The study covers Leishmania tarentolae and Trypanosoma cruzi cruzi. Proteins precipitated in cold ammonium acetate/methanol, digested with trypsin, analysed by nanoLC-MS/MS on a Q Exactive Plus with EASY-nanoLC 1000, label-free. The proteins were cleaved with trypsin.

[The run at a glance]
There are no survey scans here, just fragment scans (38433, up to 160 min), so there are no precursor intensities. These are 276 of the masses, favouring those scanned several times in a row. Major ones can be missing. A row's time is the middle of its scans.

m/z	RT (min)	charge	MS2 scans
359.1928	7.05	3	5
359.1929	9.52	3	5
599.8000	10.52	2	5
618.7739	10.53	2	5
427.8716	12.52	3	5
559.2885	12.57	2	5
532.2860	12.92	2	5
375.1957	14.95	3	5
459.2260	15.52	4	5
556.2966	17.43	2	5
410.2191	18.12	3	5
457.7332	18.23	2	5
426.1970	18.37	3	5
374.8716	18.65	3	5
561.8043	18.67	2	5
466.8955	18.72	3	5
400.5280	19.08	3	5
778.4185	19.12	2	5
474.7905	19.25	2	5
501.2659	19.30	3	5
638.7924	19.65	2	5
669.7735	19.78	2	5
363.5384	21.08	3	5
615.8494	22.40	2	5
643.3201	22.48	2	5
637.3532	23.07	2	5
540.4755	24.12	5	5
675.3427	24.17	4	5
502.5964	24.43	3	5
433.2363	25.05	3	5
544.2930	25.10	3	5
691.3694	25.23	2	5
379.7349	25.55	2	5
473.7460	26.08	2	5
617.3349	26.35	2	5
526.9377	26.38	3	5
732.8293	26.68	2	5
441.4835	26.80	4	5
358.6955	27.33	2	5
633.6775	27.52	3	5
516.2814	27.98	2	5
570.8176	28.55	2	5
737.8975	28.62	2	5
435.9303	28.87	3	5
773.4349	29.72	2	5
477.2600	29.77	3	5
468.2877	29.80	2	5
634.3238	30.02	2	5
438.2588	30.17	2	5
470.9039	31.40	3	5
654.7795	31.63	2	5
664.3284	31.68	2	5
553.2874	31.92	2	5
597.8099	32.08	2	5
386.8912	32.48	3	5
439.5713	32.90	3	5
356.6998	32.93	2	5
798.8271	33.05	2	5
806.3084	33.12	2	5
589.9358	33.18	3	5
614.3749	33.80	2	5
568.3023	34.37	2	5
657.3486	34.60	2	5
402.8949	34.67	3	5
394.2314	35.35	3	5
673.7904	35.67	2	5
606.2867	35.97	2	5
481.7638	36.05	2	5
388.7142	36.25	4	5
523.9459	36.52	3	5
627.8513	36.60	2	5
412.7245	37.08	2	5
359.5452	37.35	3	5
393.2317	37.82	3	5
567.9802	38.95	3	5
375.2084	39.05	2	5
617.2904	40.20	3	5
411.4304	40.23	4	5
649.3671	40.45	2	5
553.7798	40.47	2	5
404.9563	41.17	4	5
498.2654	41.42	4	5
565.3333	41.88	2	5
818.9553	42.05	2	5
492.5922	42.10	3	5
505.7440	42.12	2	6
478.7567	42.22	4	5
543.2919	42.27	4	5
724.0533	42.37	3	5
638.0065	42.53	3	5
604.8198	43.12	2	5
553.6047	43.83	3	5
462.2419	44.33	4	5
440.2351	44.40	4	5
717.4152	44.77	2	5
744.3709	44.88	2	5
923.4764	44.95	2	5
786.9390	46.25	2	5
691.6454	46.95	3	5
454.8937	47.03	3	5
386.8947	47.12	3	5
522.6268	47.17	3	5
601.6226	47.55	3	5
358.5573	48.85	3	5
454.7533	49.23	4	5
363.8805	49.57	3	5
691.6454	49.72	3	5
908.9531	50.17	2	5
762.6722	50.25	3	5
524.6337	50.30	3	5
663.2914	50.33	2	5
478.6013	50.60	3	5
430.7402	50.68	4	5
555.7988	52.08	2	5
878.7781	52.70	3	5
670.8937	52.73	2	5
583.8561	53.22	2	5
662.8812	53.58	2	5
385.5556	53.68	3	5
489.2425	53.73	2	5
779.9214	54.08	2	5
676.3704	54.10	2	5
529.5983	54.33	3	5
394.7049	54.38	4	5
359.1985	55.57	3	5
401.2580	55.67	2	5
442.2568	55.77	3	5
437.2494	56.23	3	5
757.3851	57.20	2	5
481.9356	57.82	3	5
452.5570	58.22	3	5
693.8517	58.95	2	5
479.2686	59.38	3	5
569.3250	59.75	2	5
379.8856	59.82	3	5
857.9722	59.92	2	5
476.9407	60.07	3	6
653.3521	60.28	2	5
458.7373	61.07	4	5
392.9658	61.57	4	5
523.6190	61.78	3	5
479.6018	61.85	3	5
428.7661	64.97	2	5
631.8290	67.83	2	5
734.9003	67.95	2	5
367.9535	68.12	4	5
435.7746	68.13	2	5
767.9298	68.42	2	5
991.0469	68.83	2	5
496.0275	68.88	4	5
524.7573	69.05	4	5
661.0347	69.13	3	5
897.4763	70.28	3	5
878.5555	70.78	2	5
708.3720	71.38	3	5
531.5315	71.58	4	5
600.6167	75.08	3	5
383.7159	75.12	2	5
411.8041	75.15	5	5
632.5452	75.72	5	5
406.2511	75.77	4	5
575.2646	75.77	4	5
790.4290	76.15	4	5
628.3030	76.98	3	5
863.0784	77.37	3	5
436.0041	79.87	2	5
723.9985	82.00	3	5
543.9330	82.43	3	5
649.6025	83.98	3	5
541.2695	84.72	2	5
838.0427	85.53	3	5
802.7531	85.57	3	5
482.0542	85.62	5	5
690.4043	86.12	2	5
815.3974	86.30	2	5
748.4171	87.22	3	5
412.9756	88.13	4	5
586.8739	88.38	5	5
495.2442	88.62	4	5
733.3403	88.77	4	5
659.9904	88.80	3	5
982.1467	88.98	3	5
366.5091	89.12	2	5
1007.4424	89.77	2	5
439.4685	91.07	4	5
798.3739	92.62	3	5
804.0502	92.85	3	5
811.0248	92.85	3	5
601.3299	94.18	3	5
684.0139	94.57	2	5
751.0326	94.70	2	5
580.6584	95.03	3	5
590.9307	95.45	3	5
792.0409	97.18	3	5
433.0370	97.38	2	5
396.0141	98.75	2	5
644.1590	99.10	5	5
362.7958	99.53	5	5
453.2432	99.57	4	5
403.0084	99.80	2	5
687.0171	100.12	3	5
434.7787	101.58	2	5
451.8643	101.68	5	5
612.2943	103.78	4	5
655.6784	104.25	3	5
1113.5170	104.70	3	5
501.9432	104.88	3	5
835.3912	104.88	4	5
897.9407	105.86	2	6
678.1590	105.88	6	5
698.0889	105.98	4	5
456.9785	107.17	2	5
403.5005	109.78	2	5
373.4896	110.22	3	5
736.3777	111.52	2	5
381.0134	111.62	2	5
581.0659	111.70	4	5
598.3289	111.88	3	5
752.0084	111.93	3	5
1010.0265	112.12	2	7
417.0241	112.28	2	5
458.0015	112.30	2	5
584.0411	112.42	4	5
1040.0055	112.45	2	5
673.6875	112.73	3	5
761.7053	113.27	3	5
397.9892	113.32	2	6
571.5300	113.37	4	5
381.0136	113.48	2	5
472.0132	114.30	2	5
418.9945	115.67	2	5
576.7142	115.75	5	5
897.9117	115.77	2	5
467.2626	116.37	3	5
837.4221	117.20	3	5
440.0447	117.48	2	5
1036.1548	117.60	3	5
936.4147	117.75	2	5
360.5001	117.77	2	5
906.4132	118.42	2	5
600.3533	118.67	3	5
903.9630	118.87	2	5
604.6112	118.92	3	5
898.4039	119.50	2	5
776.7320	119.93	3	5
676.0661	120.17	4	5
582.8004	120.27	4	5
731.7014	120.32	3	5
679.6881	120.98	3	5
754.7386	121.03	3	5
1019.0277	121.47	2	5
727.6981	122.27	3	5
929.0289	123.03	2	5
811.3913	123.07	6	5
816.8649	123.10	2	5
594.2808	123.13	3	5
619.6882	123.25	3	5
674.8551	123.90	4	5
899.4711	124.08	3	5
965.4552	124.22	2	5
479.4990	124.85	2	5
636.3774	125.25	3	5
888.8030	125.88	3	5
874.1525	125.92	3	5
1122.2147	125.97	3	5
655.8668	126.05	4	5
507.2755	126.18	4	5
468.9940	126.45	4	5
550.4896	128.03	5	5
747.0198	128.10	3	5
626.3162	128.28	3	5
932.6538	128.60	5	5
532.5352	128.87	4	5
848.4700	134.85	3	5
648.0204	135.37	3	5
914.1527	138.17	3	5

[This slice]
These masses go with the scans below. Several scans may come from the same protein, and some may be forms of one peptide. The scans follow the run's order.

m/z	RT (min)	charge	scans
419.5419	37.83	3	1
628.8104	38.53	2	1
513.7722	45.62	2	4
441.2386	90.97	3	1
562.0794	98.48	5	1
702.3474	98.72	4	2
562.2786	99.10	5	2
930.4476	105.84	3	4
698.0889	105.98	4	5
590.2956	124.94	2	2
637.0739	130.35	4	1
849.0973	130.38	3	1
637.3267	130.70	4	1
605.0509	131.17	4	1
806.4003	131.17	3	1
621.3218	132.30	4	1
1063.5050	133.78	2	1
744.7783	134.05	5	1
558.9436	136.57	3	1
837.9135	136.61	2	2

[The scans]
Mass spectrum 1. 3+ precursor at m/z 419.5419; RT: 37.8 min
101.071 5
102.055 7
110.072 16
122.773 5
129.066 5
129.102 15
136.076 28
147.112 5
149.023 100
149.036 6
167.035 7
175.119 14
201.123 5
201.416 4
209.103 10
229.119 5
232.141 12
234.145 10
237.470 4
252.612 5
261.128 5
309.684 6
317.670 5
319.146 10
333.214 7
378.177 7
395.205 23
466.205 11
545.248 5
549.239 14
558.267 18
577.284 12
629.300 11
Sequence: HAQETLDEVSK
P(correct): 0.99
Lower-ranked matches: none in contention
Protein: Mitochondrial SSU ribosomal protein (ECC02_002768, A0A7J6YC73, Trypanosoma cruzi)
Ions assigned: 110.072 imm H | 129.102 y1-18 | 549.239 b5-18 | 577.284 y5 | 466.205 b4 | 209.103 b2 | 234.145 y2 | 333.214 y3 | 102.055 imm E | 101.071 imm Q | 147.112 y1

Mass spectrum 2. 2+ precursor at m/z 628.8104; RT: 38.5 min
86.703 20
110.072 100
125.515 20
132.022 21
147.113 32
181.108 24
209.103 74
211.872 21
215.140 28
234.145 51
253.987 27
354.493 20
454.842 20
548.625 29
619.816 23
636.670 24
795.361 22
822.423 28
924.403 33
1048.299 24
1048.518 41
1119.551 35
Same neutral mass as scan 1, in a different charge state. Recurring here: scan 1's b2, y1 and y2.
Sequence: HAQETLDEVSK
P(correct): 0.99
Lower-ranked matches: none in contention
Protein: Mitochondrial SSU ribosomal protein (ECC02_002768, A0A7J6YC73, Trypanosoma cruzi)
Ions assigned: 110.072 imm H | 209.103 b2 | 234.145 y2 | 1048.518 y9 | 1119.551 y10 | 924.403 b8 | 147.113 y1 | 215.140 internal TL | 181.108 a2 | 795.361 b7

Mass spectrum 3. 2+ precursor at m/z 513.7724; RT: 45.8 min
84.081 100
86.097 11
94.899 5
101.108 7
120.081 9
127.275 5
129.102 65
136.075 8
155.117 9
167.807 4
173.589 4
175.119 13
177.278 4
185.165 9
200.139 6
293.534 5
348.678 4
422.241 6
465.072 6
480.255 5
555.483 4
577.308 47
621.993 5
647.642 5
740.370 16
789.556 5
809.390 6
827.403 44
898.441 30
Sequence: KASYPASFR
P(correct): 0.99
Lower-ranked matches: none in contention
Protein: Mitochondrial SSU ribosomal protein (ECC02_002768, A0A7J6YC73, Trypanosoma cruzi)
Ions assigned: 84.081 imm K-17 | 577.308 y5 | 827.403 y7 | 898.441 y8 | 740.370 y6 | 175.119 y1 | 120.081 imm F | 136.075 imm Y | 101.108 a1 | 200.139 b2 | 809.390 y7-18 | 480.255 y4

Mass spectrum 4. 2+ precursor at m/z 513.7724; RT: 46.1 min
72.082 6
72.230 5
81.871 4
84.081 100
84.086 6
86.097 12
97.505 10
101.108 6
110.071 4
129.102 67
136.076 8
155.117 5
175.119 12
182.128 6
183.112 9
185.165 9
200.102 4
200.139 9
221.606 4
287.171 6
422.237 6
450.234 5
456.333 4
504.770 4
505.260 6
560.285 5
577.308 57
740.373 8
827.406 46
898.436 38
The same precursor as scan 3 and at about the same time. Recurring here: scan 3's b2, y1, y5, y6, y7 and y8.
Sequence: KASYPASFR
P(correct): 0.99
Lower-ranked matches: none in contention
Protein: Mitochondrial SSU ribosomal protein (ECC02_002768, A0A7J6YC73, Trypanosoma cruzi)
Ions assigned: 84.081 imm K-17 | 577.308 y5 | 827.406 y7 | 898.436 y8 | 175.119 y1 | 200.139 b2 | 183.112 b2-17 | 136.076 imm Y | 740.373 y6 | 101.108 a1 | 182.128 b2-18 | 287.171 b3 | 505.260 precursor-17^2 | 422.237 a4 | 450.234 b4 | 560.285 y5-17 | 504.770 precursor-18^2

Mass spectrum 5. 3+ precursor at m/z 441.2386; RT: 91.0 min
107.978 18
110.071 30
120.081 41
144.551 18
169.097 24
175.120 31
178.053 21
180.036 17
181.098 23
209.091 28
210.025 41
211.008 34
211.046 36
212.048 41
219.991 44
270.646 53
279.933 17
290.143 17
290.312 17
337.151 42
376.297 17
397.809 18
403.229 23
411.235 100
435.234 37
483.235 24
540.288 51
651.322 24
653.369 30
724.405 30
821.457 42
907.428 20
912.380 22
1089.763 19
Sequence: QPQFPAIHIDR
P(correct): 0.99
Lower-ranked matches: none in contention
Protein: Mitochondrial SSU ribosomal protein (ECC02_002768, A0A7J6YC73, Trypanosoma cruzi)
Ions assigned: 411.235 y7^2 | 270.646 y4^2 | 540.288 y4 | 337.151 b3-17 | 821.457 y7 | 120.081 imm F | 435.234 precursor-18^3 | 175.120 y1 | 724.405 y6 | 653.369 y5 | 110.071 imm H | 209.091 b2-17 | 169.097 internal PA | 483.235 b4-18 | 651.322 b6-18 | 403.229 y3 | 290.143 y2

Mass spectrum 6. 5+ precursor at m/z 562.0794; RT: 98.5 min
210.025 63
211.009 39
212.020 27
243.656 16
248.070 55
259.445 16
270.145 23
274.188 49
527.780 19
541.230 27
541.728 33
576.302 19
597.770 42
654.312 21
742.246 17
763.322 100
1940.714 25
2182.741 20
Sequence: C(cam)HREPNATDLLFSNPPPKDEVDVR
P(correct): 0.90
Lower-ranked matches: none in contention
Protein: Mitochondrial SSU ribosomal protein (ECC02_002768, A0A7J6YC73, Trypanosoma cruzi)
Ions assigned: 274.188 y2 | 597.770 b10^2 | 541.728 b9^2 iso1 | 541.230 b9^2 | 654.312 b11^2 | 527.780 y9^2 | 576.302 y10^2

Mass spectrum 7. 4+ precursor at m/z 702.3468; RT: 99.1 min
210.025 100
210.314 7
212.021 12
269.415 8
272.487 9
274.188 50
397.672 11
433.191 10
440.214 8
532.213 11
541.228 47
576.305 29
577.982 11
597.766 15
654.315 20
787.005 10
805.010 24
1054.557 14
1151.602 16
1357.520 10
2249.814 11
The same neutral mass as scan 6, in a different charge state. Shared peaks include that scan's b9^2, b10^2, b11^2, y2 and y10^2.
Sequence: C(cam)HREPNATDLLFSNPPPKDEVDVR
P(correct): 0.90
Lower-ranked matches: none in contention
Protein: Mitochondrial SSU ribosomal protein (ECC02_002768, A0A7J6YC73, Trypanosoma cruzi)
Ions assigned: 274.188 y2 | 541.228 b9^2 | 576.305 y10^2 | 654.315 b11^2 | 1151.602 y10 | 597.766 b10^2 | 1054.557 y9 | 532.213 b9-18^2 | 397.672 b6^2 | 433.191 b7^2

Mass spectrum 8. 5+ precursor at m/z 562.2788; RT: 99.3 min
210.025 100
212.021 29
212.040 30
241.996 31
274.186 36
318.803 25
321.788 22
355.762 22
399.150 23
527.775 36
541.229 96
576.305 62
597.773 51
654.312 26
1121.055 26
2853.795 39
Sequence: C(cam)HREPNATDLLFSNPPPKDEVDVR at M+1
P(correct): 0.90
Lower-ranked matches: none in contention
Protein: Mitochondrial SSU ribosomal protein (ECC02_002768, A0A7J6YC73, Trypanosoma cruzi)
Ions assigned: 541.229 b9^2 | 576.305 y10^2 | 597.773 b10^2 | 527.775 y9^2 | 274.186 y2 | 654.312 b11^2

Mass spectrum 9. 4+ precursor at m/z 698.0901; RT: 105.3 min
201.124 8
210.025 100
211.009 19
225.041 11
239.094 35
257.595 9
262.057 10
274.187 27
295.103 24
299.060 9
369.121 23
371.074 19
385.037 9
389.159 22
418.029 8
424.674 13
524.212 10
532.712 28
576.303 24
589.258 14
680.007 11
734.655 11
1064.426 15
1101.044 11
Sequence: C(cam)HREPN(-nh3)ATDLLFSNPPPKDEVDVR
P(correct): 0.35
Lower-ranked matches: none in contention
Protein: Mitochondrial SSU ribosomal protein (ECC02_002768, A0A7J6YC73, Trypanosoma cruzi), if the peptide is right
Ions assigned: 532.712 b9^2 | 274.187 y2 | 576.303 y10^2 | 389.159 b6^2 | 1064.426 b9 | 589.258 b10^2 | 424.674 b7^2

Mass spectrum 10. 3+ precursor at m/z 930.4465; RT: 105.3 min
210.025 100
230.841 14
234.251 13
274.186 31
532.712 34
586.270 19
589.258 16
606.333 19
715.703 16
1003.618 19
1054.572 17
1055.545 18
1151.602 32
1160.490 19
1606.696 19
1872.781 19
Sequence: C(cam)HREPN(-nh3)ATDLLFSNPPPKDEVDVR
P(correct): 0.35
Lower-ranked matches: none in contention
Protein: Mitochondrial SSU ribosomal protein (ECC02_002768, A0A7J6YC73, Trypanosoma cruzi), if the peptide is right
Ions assigned: 532.712 b9^2 | 1151.602 y10 | 274.186 y2 | 1160.490 b10-17 | 1055.545 y19^2 | 1054.572 y9 | 589.258 b10^2

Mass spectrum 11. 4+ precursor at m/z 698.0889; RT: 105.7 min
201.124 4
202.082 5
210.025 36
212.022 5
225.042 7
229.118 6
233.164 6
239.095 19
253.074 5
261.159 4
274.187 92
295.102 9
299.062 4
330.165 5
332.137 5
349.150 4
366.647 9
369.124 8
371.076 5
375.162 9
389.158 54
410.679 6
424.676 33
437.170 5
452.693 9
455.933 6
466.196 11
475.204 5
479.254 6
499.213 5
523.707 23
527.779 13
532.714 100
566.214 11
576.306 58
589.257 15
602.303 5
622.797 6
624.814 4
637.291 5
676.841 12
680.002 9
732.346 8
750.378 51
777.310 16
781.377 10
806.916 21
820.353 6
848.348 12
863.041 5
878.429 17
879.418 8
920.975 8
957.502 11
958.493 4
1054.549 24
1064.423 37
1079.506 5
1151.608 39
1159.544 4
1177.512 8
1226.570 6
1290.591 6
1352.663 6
Compared with scan 7, this peptide measures about 17.03 Da lighter. Shared peaks include scan 7's y2, y9, y10 and y10^2. Moved by the same mass, divided by the ion's charge: that scan's b6^2 to 389.158, b7^2 to 424.676, b9^2 to 532.714, b10^2 to 589.257.
Sequence: C(pyrocam)HREPNATDLLFSNPPPKDEVDVR
P(correct): 0.70
Lower-ranked matches: none in contention
Protein: Mitochondrial SSU ribosomal protein (ECC02_002768, A0A7J6YC73, Trypanosoma cruzi), if the peptide is right
Ions assigned: 532.714 b9^2 | 274.187 y2 | 576.306 y10^2 | 389.158 b6^2 | 750.378 y13^2 | 1151.608 y10 | 1064.423 b9 | 424.676 b7^2 | 1054.549 y9 | 523.707 b9-18^2 | 806.916 y14^2 | 777.310 b6 | 589.257 b10^2 | 527.779 y9^2 | 848.348 b7 | 676.841 y12^2 | 566.214 b4 | 957.502 y8 | 466.196 b8-18^2 | 732.346 y6 | 1177.512 b10 | 920.975 y16^2 | 1290.591 b11 | 820.353 a7 | 233.164 internal LF-28 | 479.254 y8^2 | 229.118 internal DL | 1352.663 y12 | 332.137 b5^2 | 637.291 b11-17^2 | 253.074 a2 | 475.204 b8^2 | 330.165 internal TDL | 499.213 internal PNATD | 202.082 internal SN | 437.170 b3 | 349.150 internal FSN | 261.159 internal LF | 624.814 y11-17^2 | 201.124 internal DL-28

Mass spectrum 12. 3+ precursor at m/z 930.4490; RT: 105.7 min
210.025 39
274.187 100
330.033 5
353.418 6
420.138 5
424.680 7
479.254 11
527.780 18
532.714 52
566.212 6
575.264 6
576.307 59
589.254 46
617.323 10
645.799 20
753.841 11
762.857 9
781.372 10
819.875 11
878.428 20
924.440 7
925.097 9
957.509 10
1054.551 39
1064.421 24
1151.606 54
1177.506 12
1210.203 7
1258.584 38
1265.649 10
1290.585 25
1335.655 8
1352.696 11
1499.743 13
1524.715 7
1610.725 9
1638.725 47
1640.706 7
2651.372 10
Relative to scan 7, the neutral mass is about 17.03 Da lighter. Recurring here: that scan's y2, y9, y10 and y10^2. Shifted by that mass, divided by the ion's charge: scan 7's b7^2 to 424.680, b9^2 to 532.714, b10^2 to 589.254, b11^2 to 645.799.
Sequence: C(pyrocam)HREPNATDLLFSNPPPKDEVDVR
P(correct): 0.70
Lower-ranked matches: none in contention
Protein: Mitochondrial SSU ribosomal protein (ECC02_002768, A0A7J6YC73, Trypanosoma cruzi), if the peptide is right
Ions assigned: 274.187 y2 | 576.307 y10^2 | 1151.606 y10 | 532.714 b9^2 | 1638.725 b14 | 589.254 b10^2 | 1054.551 y9 | 1258.584 b22^2 | 1290.585 b11 | 1064.421 b9 | 645.799 b11^2 | 527.780 y9^2 | 1499.743 y13 | 1177.506 b10 | 753.841 b13-18^2 | 479.254 y8^2 | 819.875 b14^2 | 1352.696 y12 | 957.509 y8 | 1265.649 y11 | 617.323 y5 | 762.857 b13^2 | 1335.655 y12-17 | 924.440 precursor-18^3 | 424.680 b7^2 | 1524.715 b13 | 566.212 b4 | 420.138 b3-17

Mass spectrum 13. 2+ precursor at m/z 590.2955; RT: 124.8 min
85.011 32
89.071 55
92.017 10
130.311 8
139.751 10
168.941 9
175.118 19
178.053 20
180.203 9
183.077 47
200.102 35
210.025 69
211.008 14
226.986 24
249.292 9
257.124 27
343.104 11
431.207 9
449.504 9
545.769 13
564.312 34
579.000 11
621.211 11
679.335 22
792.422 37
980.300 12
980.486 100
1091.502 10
Sequence: AQGMLDLFER
P(correct): 0.99
Lower-ranked matches: none in contention
Protein: Mitochondrial SSU ribosomal protein (ECC02_002768, A0A7J6YC73, Trypanosoma cruzi)
Ions assigned: 980.486 y8 | 183.077 b2-17 | 792.422 y6 | 200.102 b2 | 564.312 y4 | 257.124 b3 | 679.335 y5 | 175.118 y1 | 545.769 y9-18^2

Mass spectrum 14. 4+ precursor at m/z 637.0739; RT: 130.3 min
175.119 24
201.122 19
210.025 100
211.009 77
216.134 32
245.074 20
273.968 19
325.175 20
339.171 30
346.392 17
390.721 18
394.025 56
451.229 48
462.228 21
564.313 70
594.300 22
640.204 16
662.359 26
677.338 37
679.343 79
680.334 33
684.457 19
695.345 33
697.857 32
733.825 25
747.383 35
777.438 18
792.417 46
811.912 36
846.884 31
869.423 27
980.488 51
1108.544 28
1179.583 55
Against scan 13, this peptide measures about 1365.69 Da heavier. The peaks in common include scan 13's y1, y4, y5, y6 and y8.
Sequence: KHAQETLDEVSKAQGMLDLFER
P(correct): 0.99
Lower-ranked matches: none in contention
Protein: Mitochondrial SSU ribosomal protein (ECC02_002768, A0A7J6YC73, Trypanosoma cruzi)
Ions assigned: 679.343 y5 | 564.313 y4 | 1179.583 y10 | 980.488 y8 | 451.229 y3 | 792.417 y6 | 677.338 b6-18 | 811.912 b15^2 | 747.383 y13^2 | 695.345 b6 | 697.857 y12^2 | 216.134 internal SK | 339.171 b6-18^2 | 1108.544 y9 | 869.423 y15^2 | 175.119 y1 | 594.300 b5 | 462.228 b8^2 | 245.074 internal DE

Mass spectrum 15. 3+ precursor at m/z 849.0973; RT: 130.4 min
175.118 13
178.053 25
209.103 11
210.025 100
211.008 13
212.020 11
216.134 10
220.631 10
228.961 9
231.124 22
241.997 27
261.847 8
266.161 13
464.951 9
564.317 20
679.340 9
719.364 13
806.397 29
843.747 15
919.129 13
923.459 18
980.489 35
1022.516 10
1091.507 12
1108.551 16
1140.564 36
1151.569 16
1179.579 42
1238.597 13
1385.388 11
The same neutral mass as scan 14, at another charge and at about the same time. The peaks in common include that scan's y1, y4, y5, y8, y9 and y10.
Sequence: KHAQETLDEVSKAQGMLDLFER
P(correct): 0.90
Lower-ranked matches: none in contention
Protein: Mitochondrial SSU ribosomal protein (ECC02_002768, A0A7J6YC73, Trypanosoma cruzi)
Ions assigned: 1179.579 y10 | 1140.564 y20^2 | 980.489 y8 | 806.397 y21^3 | 564.317 y4 | 923.459 b8 | 1151.569 b10 | 1108.551 y9 | 175.118 y1 | 1238.597 b11 | 266.161 b2 | 719.364 b13^2 | 1091.507 y9-17 | 209.103 internal HA | 216.134 internal SK | 679.340 y5

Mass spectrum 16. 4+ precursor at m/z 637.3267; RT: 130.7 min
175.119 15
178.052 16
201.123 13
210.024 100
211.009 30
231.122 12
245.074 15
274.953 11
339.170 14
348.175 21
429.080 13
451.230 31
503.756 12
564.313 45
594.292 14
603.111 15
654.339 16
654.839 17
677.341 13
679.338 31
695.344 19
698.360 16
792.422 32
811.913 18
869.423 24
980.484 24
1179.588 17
Sequence: KHAQETLDEVSKAQGMLDLFER at M+1
P(correct): 0.99
Lower-ranked matches: none in contention
Protein: Mitochondrial SSU ribosomal protein (ECC02_002768, A0A7J6YC73, Trypanosoma cruzi)
Ions assigned: 564.313 y4 | 792.422 y6 | 679.338 y5 | 451.230 y3 | 980.484 y8 | 869.423 y15^2 | 348.175 b6^2 | 695.344 b6 | 811.913 b15^2 | 654.839 y11^2 iso1 | 1179.588 y10 | 654.339 y11^2 | 175.119 y1 | 245.074 internal DE | 594.292 b5 | 339.170 b6-18^2 | 677.341 b6-18

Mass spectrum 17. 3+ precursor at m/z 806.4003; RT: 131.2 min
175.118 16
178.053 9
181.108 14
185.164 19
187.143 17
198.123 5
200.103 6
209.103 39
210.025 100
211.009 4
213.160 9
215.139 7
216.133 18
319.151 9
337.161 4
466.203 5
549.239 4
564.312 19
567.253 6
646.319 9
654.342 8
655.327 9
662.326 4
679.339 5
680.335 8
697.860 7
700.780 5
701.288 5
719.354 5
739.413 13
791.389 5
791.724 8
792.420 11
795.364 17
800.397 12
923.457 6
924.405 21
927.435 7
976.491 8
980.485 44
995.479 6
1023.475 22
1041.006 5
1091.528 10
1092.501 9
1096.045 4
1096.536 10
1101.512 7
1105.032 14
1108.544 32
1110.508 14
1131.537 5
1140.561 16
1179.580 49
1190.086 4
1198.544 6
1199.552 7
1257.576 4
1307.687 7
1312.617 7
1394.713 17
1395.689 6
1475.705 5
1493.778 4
Compared with scan 14, the neutral mass is about 128.09 Da lighter. Recurring here: that scan's y1, y4, y5, y6, y8, y9, y10 and y12^2. Shifted by that mass: that scan's b5 to 466.203 (b4 here), b6 to 567.253 (b5 here).
Sequence: HAQETLDEVSKAQGMLDLFER
P(correct): 0.99
Lower-ranked matches: none in contention
Protein: Mitochondrial SSU ribosomal protein (ECC02_002768, A0A7J6YC73, Trypanosoma cruzi)
Ions assigned: 1179.580 y10 | 980.485 y8 | 209.103 b2 | 1108.544 y9 | 1023.475 b9 | 924.405 b8 | 564.312 y4 | 216.133 internal SK | 795.364 b7 | 187.143 internal TL-28 | 1394.713 y12 | 1140.561 y20^2 | 175.118 y1 | 1110.508 b10 | 1105.032 y19^2 | 181.108 a2 | 800.397 precursor-18^3 | 792.420 y6 | 1096.536 y19-17^2 | 1091.528 y9-17 | 1092.501 b10-18 | 646.319 b12-18^2 | 319.151 b3-18 | 655.327 b12^2 | 976.491 y17^2 | 654.342 y11^2 | 680.335 b6 | 215.139 internal TL | 697.860 y12^2 | 1307.687 y11 | 927.435 b17^2 | 923.457 y7 | 995.479 a9 | 567.253 b5 | 200.103 internal AQ | 1041.006 y18^2 | 679.339 y5 | 719.354 b13^2 | 198.123 internal SK-18 | 466.203 b4 | 337.161 b3 | 1493.778 y13 | 1096.045 y19-18^2 | 549.239 b5-18 | 662.326 b6-18

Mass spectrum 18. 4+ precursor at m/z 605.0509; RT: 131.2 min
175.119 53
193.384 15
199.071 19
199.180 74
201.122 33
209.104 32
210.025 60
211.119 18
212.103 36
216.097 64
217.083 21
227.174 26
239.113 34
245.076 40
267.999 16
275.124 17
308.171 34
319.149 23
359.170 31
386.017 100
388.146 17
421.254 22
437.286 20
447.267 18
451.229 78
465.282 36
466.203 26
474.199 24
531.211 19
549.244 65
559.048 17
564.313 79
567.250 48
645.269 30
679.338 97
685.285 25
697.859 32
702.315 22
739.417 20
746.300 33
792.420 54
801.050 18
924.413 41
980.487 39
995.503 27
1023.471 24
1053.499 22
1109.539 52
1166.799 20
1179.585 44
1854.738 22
The same neutral mass as scan 17, at another charge and at about the same time. Shared peaks include scan 17's b9, y1, y4, y5, y6, y8, y10 and y12^2.
Sequence: HAQETLDEVSKAQGMLDLFER
P(correct): 0.99
Lower-ranked matches: none in contention
Protein: Mitochondrial SSU ribosomal protein (ECC02_002768, A0A7J6YC73, Trypanosoma cruzi)
Ions assigned: 679.338 y5 | 564.313 y4 | 451.229 y3 | 549.244 b5-18 | 792.420 y6 | 175.119 y1 | 567.250 b5 | 1179.585 y10 | 924.413 b8 | 245.076 internal DE | 980.487 y8 | 697.859 y12^2 | 209.104 b2 | 466.203 b4 | 1023.471 b9 | 319.149 b3-18 | 217.083 internal DE-28 | 275.124 b5-18^2

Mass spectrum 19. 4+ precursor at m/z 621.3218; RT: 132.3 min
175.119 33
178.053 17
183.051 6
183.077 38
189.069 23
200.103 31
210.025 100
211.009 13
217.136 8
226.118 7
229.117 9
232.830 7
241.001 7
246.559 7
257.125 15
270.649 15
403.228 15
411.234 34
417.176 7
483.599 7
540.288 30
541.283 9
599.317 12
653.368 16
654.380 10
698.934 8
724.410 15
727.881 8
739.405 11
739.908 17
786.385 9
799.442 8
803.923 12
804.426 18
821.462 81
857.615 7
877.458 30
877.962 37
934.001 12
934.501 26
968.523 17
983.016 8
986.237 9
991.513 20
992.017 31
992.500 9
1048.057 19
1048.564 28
Against scan 5, this peptide measures about 1160.56 Da heavier. Recurring here: that scan's y1, y3, y4, y4^2, y5, y6, y7 and y7^2.
Sequence: AQGMLDLFERQPQFPAIHIDR
P(correct): 0.99
Lower-ranked matches: none in contention
Protein: Mitochondrial SSU ribosomal protein (ECC02_002768, A0A7J6YC73, Trypanosoma cruzi)
Ions assigned: 821.462 y7 | 183.077 b2-17 | 877.962 y14^2 iso1 | 411.234 y7^2 | 175.119 y1 | 992.017 y16^2 iso1 | 200.103 b2 | 877.458 y14^2 | 540.288 y4 | 1048.564 y17^2 iso1 | 934.501 y15^2 iso1 | 189.069 internal GM | 991.513 y16^2 | 1048.057 y17^2 | 804.426 y13^2 iso1 | 739.908 y12^2 iso1 | 968.523 y8 | 653.368 y5 | 270.649 y4^2 | 403.228 y3 | 257.125 b3 | 724.410 y6 | 803.923 y13^2 | 934.001 y15^2 | 739.405 y12^2 | 229.117 internal LD | 226.118 internal QP

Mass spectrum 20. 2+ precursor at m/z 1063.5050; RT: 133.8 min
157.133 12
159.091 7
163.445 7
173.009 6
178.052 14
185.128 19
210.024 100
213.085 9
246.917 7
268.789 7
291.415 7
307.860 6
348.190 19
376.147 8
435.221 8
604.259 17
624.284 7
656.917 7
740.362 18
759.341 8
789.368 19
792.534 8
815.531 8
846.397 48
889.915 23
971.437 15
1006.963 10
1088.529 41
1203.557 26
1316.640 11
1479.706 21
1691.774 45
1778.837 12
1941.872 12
Sequence: IAYSPDYLDWLYRC(cam)YK
P(correct): 0.99
Lower-ranked matches: none in contention
Protein: Mitochondrial SSU ribosomal protein (ECC02_002768, A0A7J6YC73, Trypanosoma cruzi)
Ions assigned: 846.397 y12^2 | 1691.774 y12 | 1088.529 y7 | 1203.557 y8 | 889.915 y13^2 | 1479.706 y10 | 789.368 y5 | 348.190 b3 | 185.128 b2 | 740.362 y10^2 | 604.259 internal PDYLD | 971.437 y14^2 | 1778.837 y13 | 1941.872 y14 | 157.133 a2 | 1316.640 y9 | 1006.963 y15^2 | 213.085 internal PD | 376.147 internal PDY | 435.221 b4 | 159.091 imm W

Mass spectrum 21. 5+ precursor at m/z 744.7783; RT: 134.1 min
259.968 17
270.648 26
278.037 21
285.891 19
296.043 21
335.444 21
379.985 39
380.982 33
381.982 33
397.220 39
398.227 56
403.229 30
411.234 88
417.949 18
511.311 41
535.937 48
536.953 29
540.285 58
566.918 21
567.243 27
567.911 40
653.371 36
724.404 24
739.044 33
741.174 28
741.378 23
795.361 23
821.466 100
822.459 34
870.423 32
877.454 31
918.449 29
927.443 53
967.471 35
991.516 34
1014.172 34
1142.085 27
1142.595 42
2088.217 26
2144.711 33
Against scan 19, the neutral mass is about 1237.60 Da heavier. Shared peaks include that scan's y4, y4^2, y5, y6, y7, y7^2, y14^2 and y16^2.
Sequence: HAQETLDEVSKAQGMLDLFERQPQFPAIHIDR
P(correct): 0.90
Lower-ranked matches: none in contention
Protein: Mitochondrial SSU ribosomal protein (ECC02_002768, A0A7J6YC73, Trypanosoma cruzi)
Ions assigned: 821.466 y7 | 411.234 y7^2 | 540.285 y4 | 927.443 b17^2 | 1142.595 y19^2 iso1 | 653.371 y5 | 991.516 y16^2 | 1014.172 y26^3 | 877.454 y14^2 | 403.229 y3 | 918.449 b17-18^2 | 741.174 precursor-18^5 | 1142.085 y19^2 | 567.243 b5 | 270.648 y4^2 | 724.404 y6 | 795.361 b7 | 741.378 precursor-17^5

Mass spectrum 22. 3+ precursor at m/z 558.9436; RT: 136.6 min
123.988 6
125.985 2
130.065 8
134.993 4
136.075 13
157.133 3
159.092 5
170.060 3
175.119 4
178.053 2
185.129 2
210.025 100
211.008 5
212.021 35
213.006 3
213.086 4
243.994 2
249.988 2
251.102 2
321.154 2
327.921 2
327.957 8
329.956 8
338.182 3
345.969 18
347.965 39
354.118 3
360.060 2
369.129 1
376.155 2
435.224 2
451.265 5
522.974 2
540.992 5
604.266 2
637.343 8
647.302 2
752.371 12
Compared with scan 20, the neutral mass is about 451.19 Da lighter. Recurring here: scan 20's b2 and b4. Moved by the same mass: that scan's y5 to 338.182 (y2 here), y7 to 637.343 (y4 here), y8 to 752.371 (y5 here).
Sequence: IAYSPDYLDWLYR
P(correct): 0.99
Lower-ranked matches: none in contention
Protein: Mitochondrial SSU ribosomal protein (ECC02_002768, A0A7J6YC73, Trypanosoma cruzi)
Ions assigned: 136.075 imm Y | 752.371 y5 | 637.343 y4 | 451.265 y3 | 159.092 imm W | 175.119 y1 | 338.182 y2 | 157.133 a2 | 435.224 b4 | 647.302 b6 | 321.154 y2-17 | 185.129 b2

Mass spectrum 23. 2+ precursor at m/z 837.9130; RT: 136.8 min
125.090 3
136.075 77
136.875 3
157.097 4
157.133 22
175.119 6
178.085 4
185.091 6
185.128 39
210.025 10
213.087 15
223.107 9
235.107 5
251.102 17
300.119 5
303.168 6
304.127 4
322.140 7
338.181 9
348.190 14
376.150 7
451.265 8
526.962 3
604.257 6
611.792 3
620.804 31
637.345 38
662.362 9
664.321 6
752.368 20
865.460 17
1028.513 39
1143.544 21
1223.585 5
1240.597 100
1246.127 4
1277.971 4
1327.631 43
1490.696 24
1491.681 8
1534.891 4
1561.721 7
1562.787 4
The same neutral mass as scan 22, in a different charge state and at about the same time. The peaks in common include scan 22's b2, y1, y2, y3, y4 and y5.
Sequence: IAYSPDYLDWLYR
P(correct): 0.99
Lower-ranked matches: none in contention
Protein: Mitochondrial SSU ribosomal protein (ECC02_002768, A0A7J6YC73, Trypanosoma cruzi)
Ions assigned: 1240.597 y9 | 136.075 imm Y | 1327.631 y10 | 185.128 b2 | 1028.513 y7 | 637.345 y4 | 620.804 y9^2 | 1490.696 y11 | 157.133 a2 | 1143.544 y8 | 752.368 y5 | 865.460 y6 | 251.102 internal YS | 213.087 internal PD | 348.190 b3 | 223.107 internal YS-28 | 338.181 y2 | 451.265 y3 | 322.140 internal AYS | 1561.721 y12 | 376.150 internal PDY | 604.257 internal PDYLD | 185.091 internal SP | 175.119 y1 | 664.321 y10^2 | 300.119 internal SPD | 235.107 internal AY | 1223.585 y9-17 | 304.127 internal AYS-18 | 157.097 internal SP-28 | 611.792 y9-18^2

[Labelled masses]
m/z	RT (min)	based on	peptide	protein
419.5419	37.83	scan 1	HAQETLDEVSK	Mitochondrial SSU ribosomal protein (A0A7J6YC73)
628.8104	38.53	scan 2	HAQETLDEVSK	Mitochondrial SSU ribosomal protein (A0A7J6YC73)
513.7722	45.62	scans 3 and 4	KASYPASFR	Mitochondrial SSU ribosomal protein (A0A7J6YC73)
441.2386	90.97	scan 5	QPQFPAIHIDR	Mitochondrial SSU ribosomal protein (A0A7J6YC73)
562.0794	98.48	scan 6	C(cam)HREPNATDLLFSNPPPKDEVDVR	Mitochondrial SSU ribosomal protein (A0A7J6YC73)
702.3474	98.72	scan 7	C(cam)HREPNATDLLFSNPPPKDEVDVR	Mitochondrial SSU ribosomal protein (A0A7J6YC73)
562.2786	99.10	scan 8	C(cam)HREPNATDLLFSNPPPKDEVDVR at M+1	Mitochondrial SSU ribosomal protein (A0A7J6YC73)
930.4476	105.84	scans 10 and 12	C(pyrocam)HREPNATDLLFSNPPPKDEVDVR (uncertain)	Mitochondrial SSU ribosomal protein (A0A7J6YC73), if the peptide is right
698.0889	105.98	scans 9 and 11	C(pyrocam)HREPNATDLLFSNPPPKDEVDVR (uncertain)	Mitochondrial SSU ribosomal protein (A0A7J6YC73), if the peptide is right
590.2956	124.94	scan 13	AQGMLDLFER	Mitochondrial SSU ribosomal protein (A0A7J6YC73)
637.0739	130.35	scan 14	KHAQETLDEVSKAQGMLDLFER	Mitochondrial SSU ribosomal protein (A0A7J6YC73)
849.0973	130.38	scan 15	KHAQETLDEVSKAQGMLDLFER	Mitochondrial SSU ribosomal protein (A0A7J6YC73)
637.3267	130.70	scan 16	KHAQETLDEVSKAQGMLDLFER at M+1	Mitochondrial SSU ribosomal protein (A0A7J6YC73)
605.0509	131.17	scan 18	HAQETLDEVSKAQGMLDLFER	Mitochondrial SSU ribosomal protein (A0A7J6YC73)
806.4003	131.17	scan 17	HAQETLDEVSKAQGMLDLFER	Mitochondrial SSU ribosomal protein (A0A7J6YC73)
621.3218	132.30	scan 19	AQGMLDLFERQPQFPAIHIDR	Mitochondrial SSU ribosomal protein (A0A7J6YC73)
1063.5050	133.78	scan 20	IAYSPDYLDWLYRC(cam)YK	Mitochondrial SSU ribosomal protein (A0A7J6YC73)
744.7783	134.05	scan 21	HAQETLDEVSKAQGMLDLFERQPQFPAIHIDR	Mitochondrial SSU ribosomal protein (A0A7J6YC73)
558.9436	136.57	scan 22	IAYSPDYLDWLYR	Mitochondrial SSU ribosomal protein (A0A7J6YC73)
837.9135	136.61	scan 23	IAYSPDYLDWLYR	Mitochondrial SSU ribosomal protein (A0A7J6YC73)

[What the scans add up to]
- Scans 1, 2, 3, 4, 5, 6, 7, 8, 13, 14, 15, 16, 17, 18, 19, 20, 21, 22 and 23: 11 peptides of Mitochondrial SSU ribosomal protein (ECC02_002768, A0A7J6YC73, Trypanosoma cruzi). These scans cover residues 79-94, 157-189, 228-236 and 284-307 of its 714 residues. Scans 9, 10, 11 and 12 may belong here too.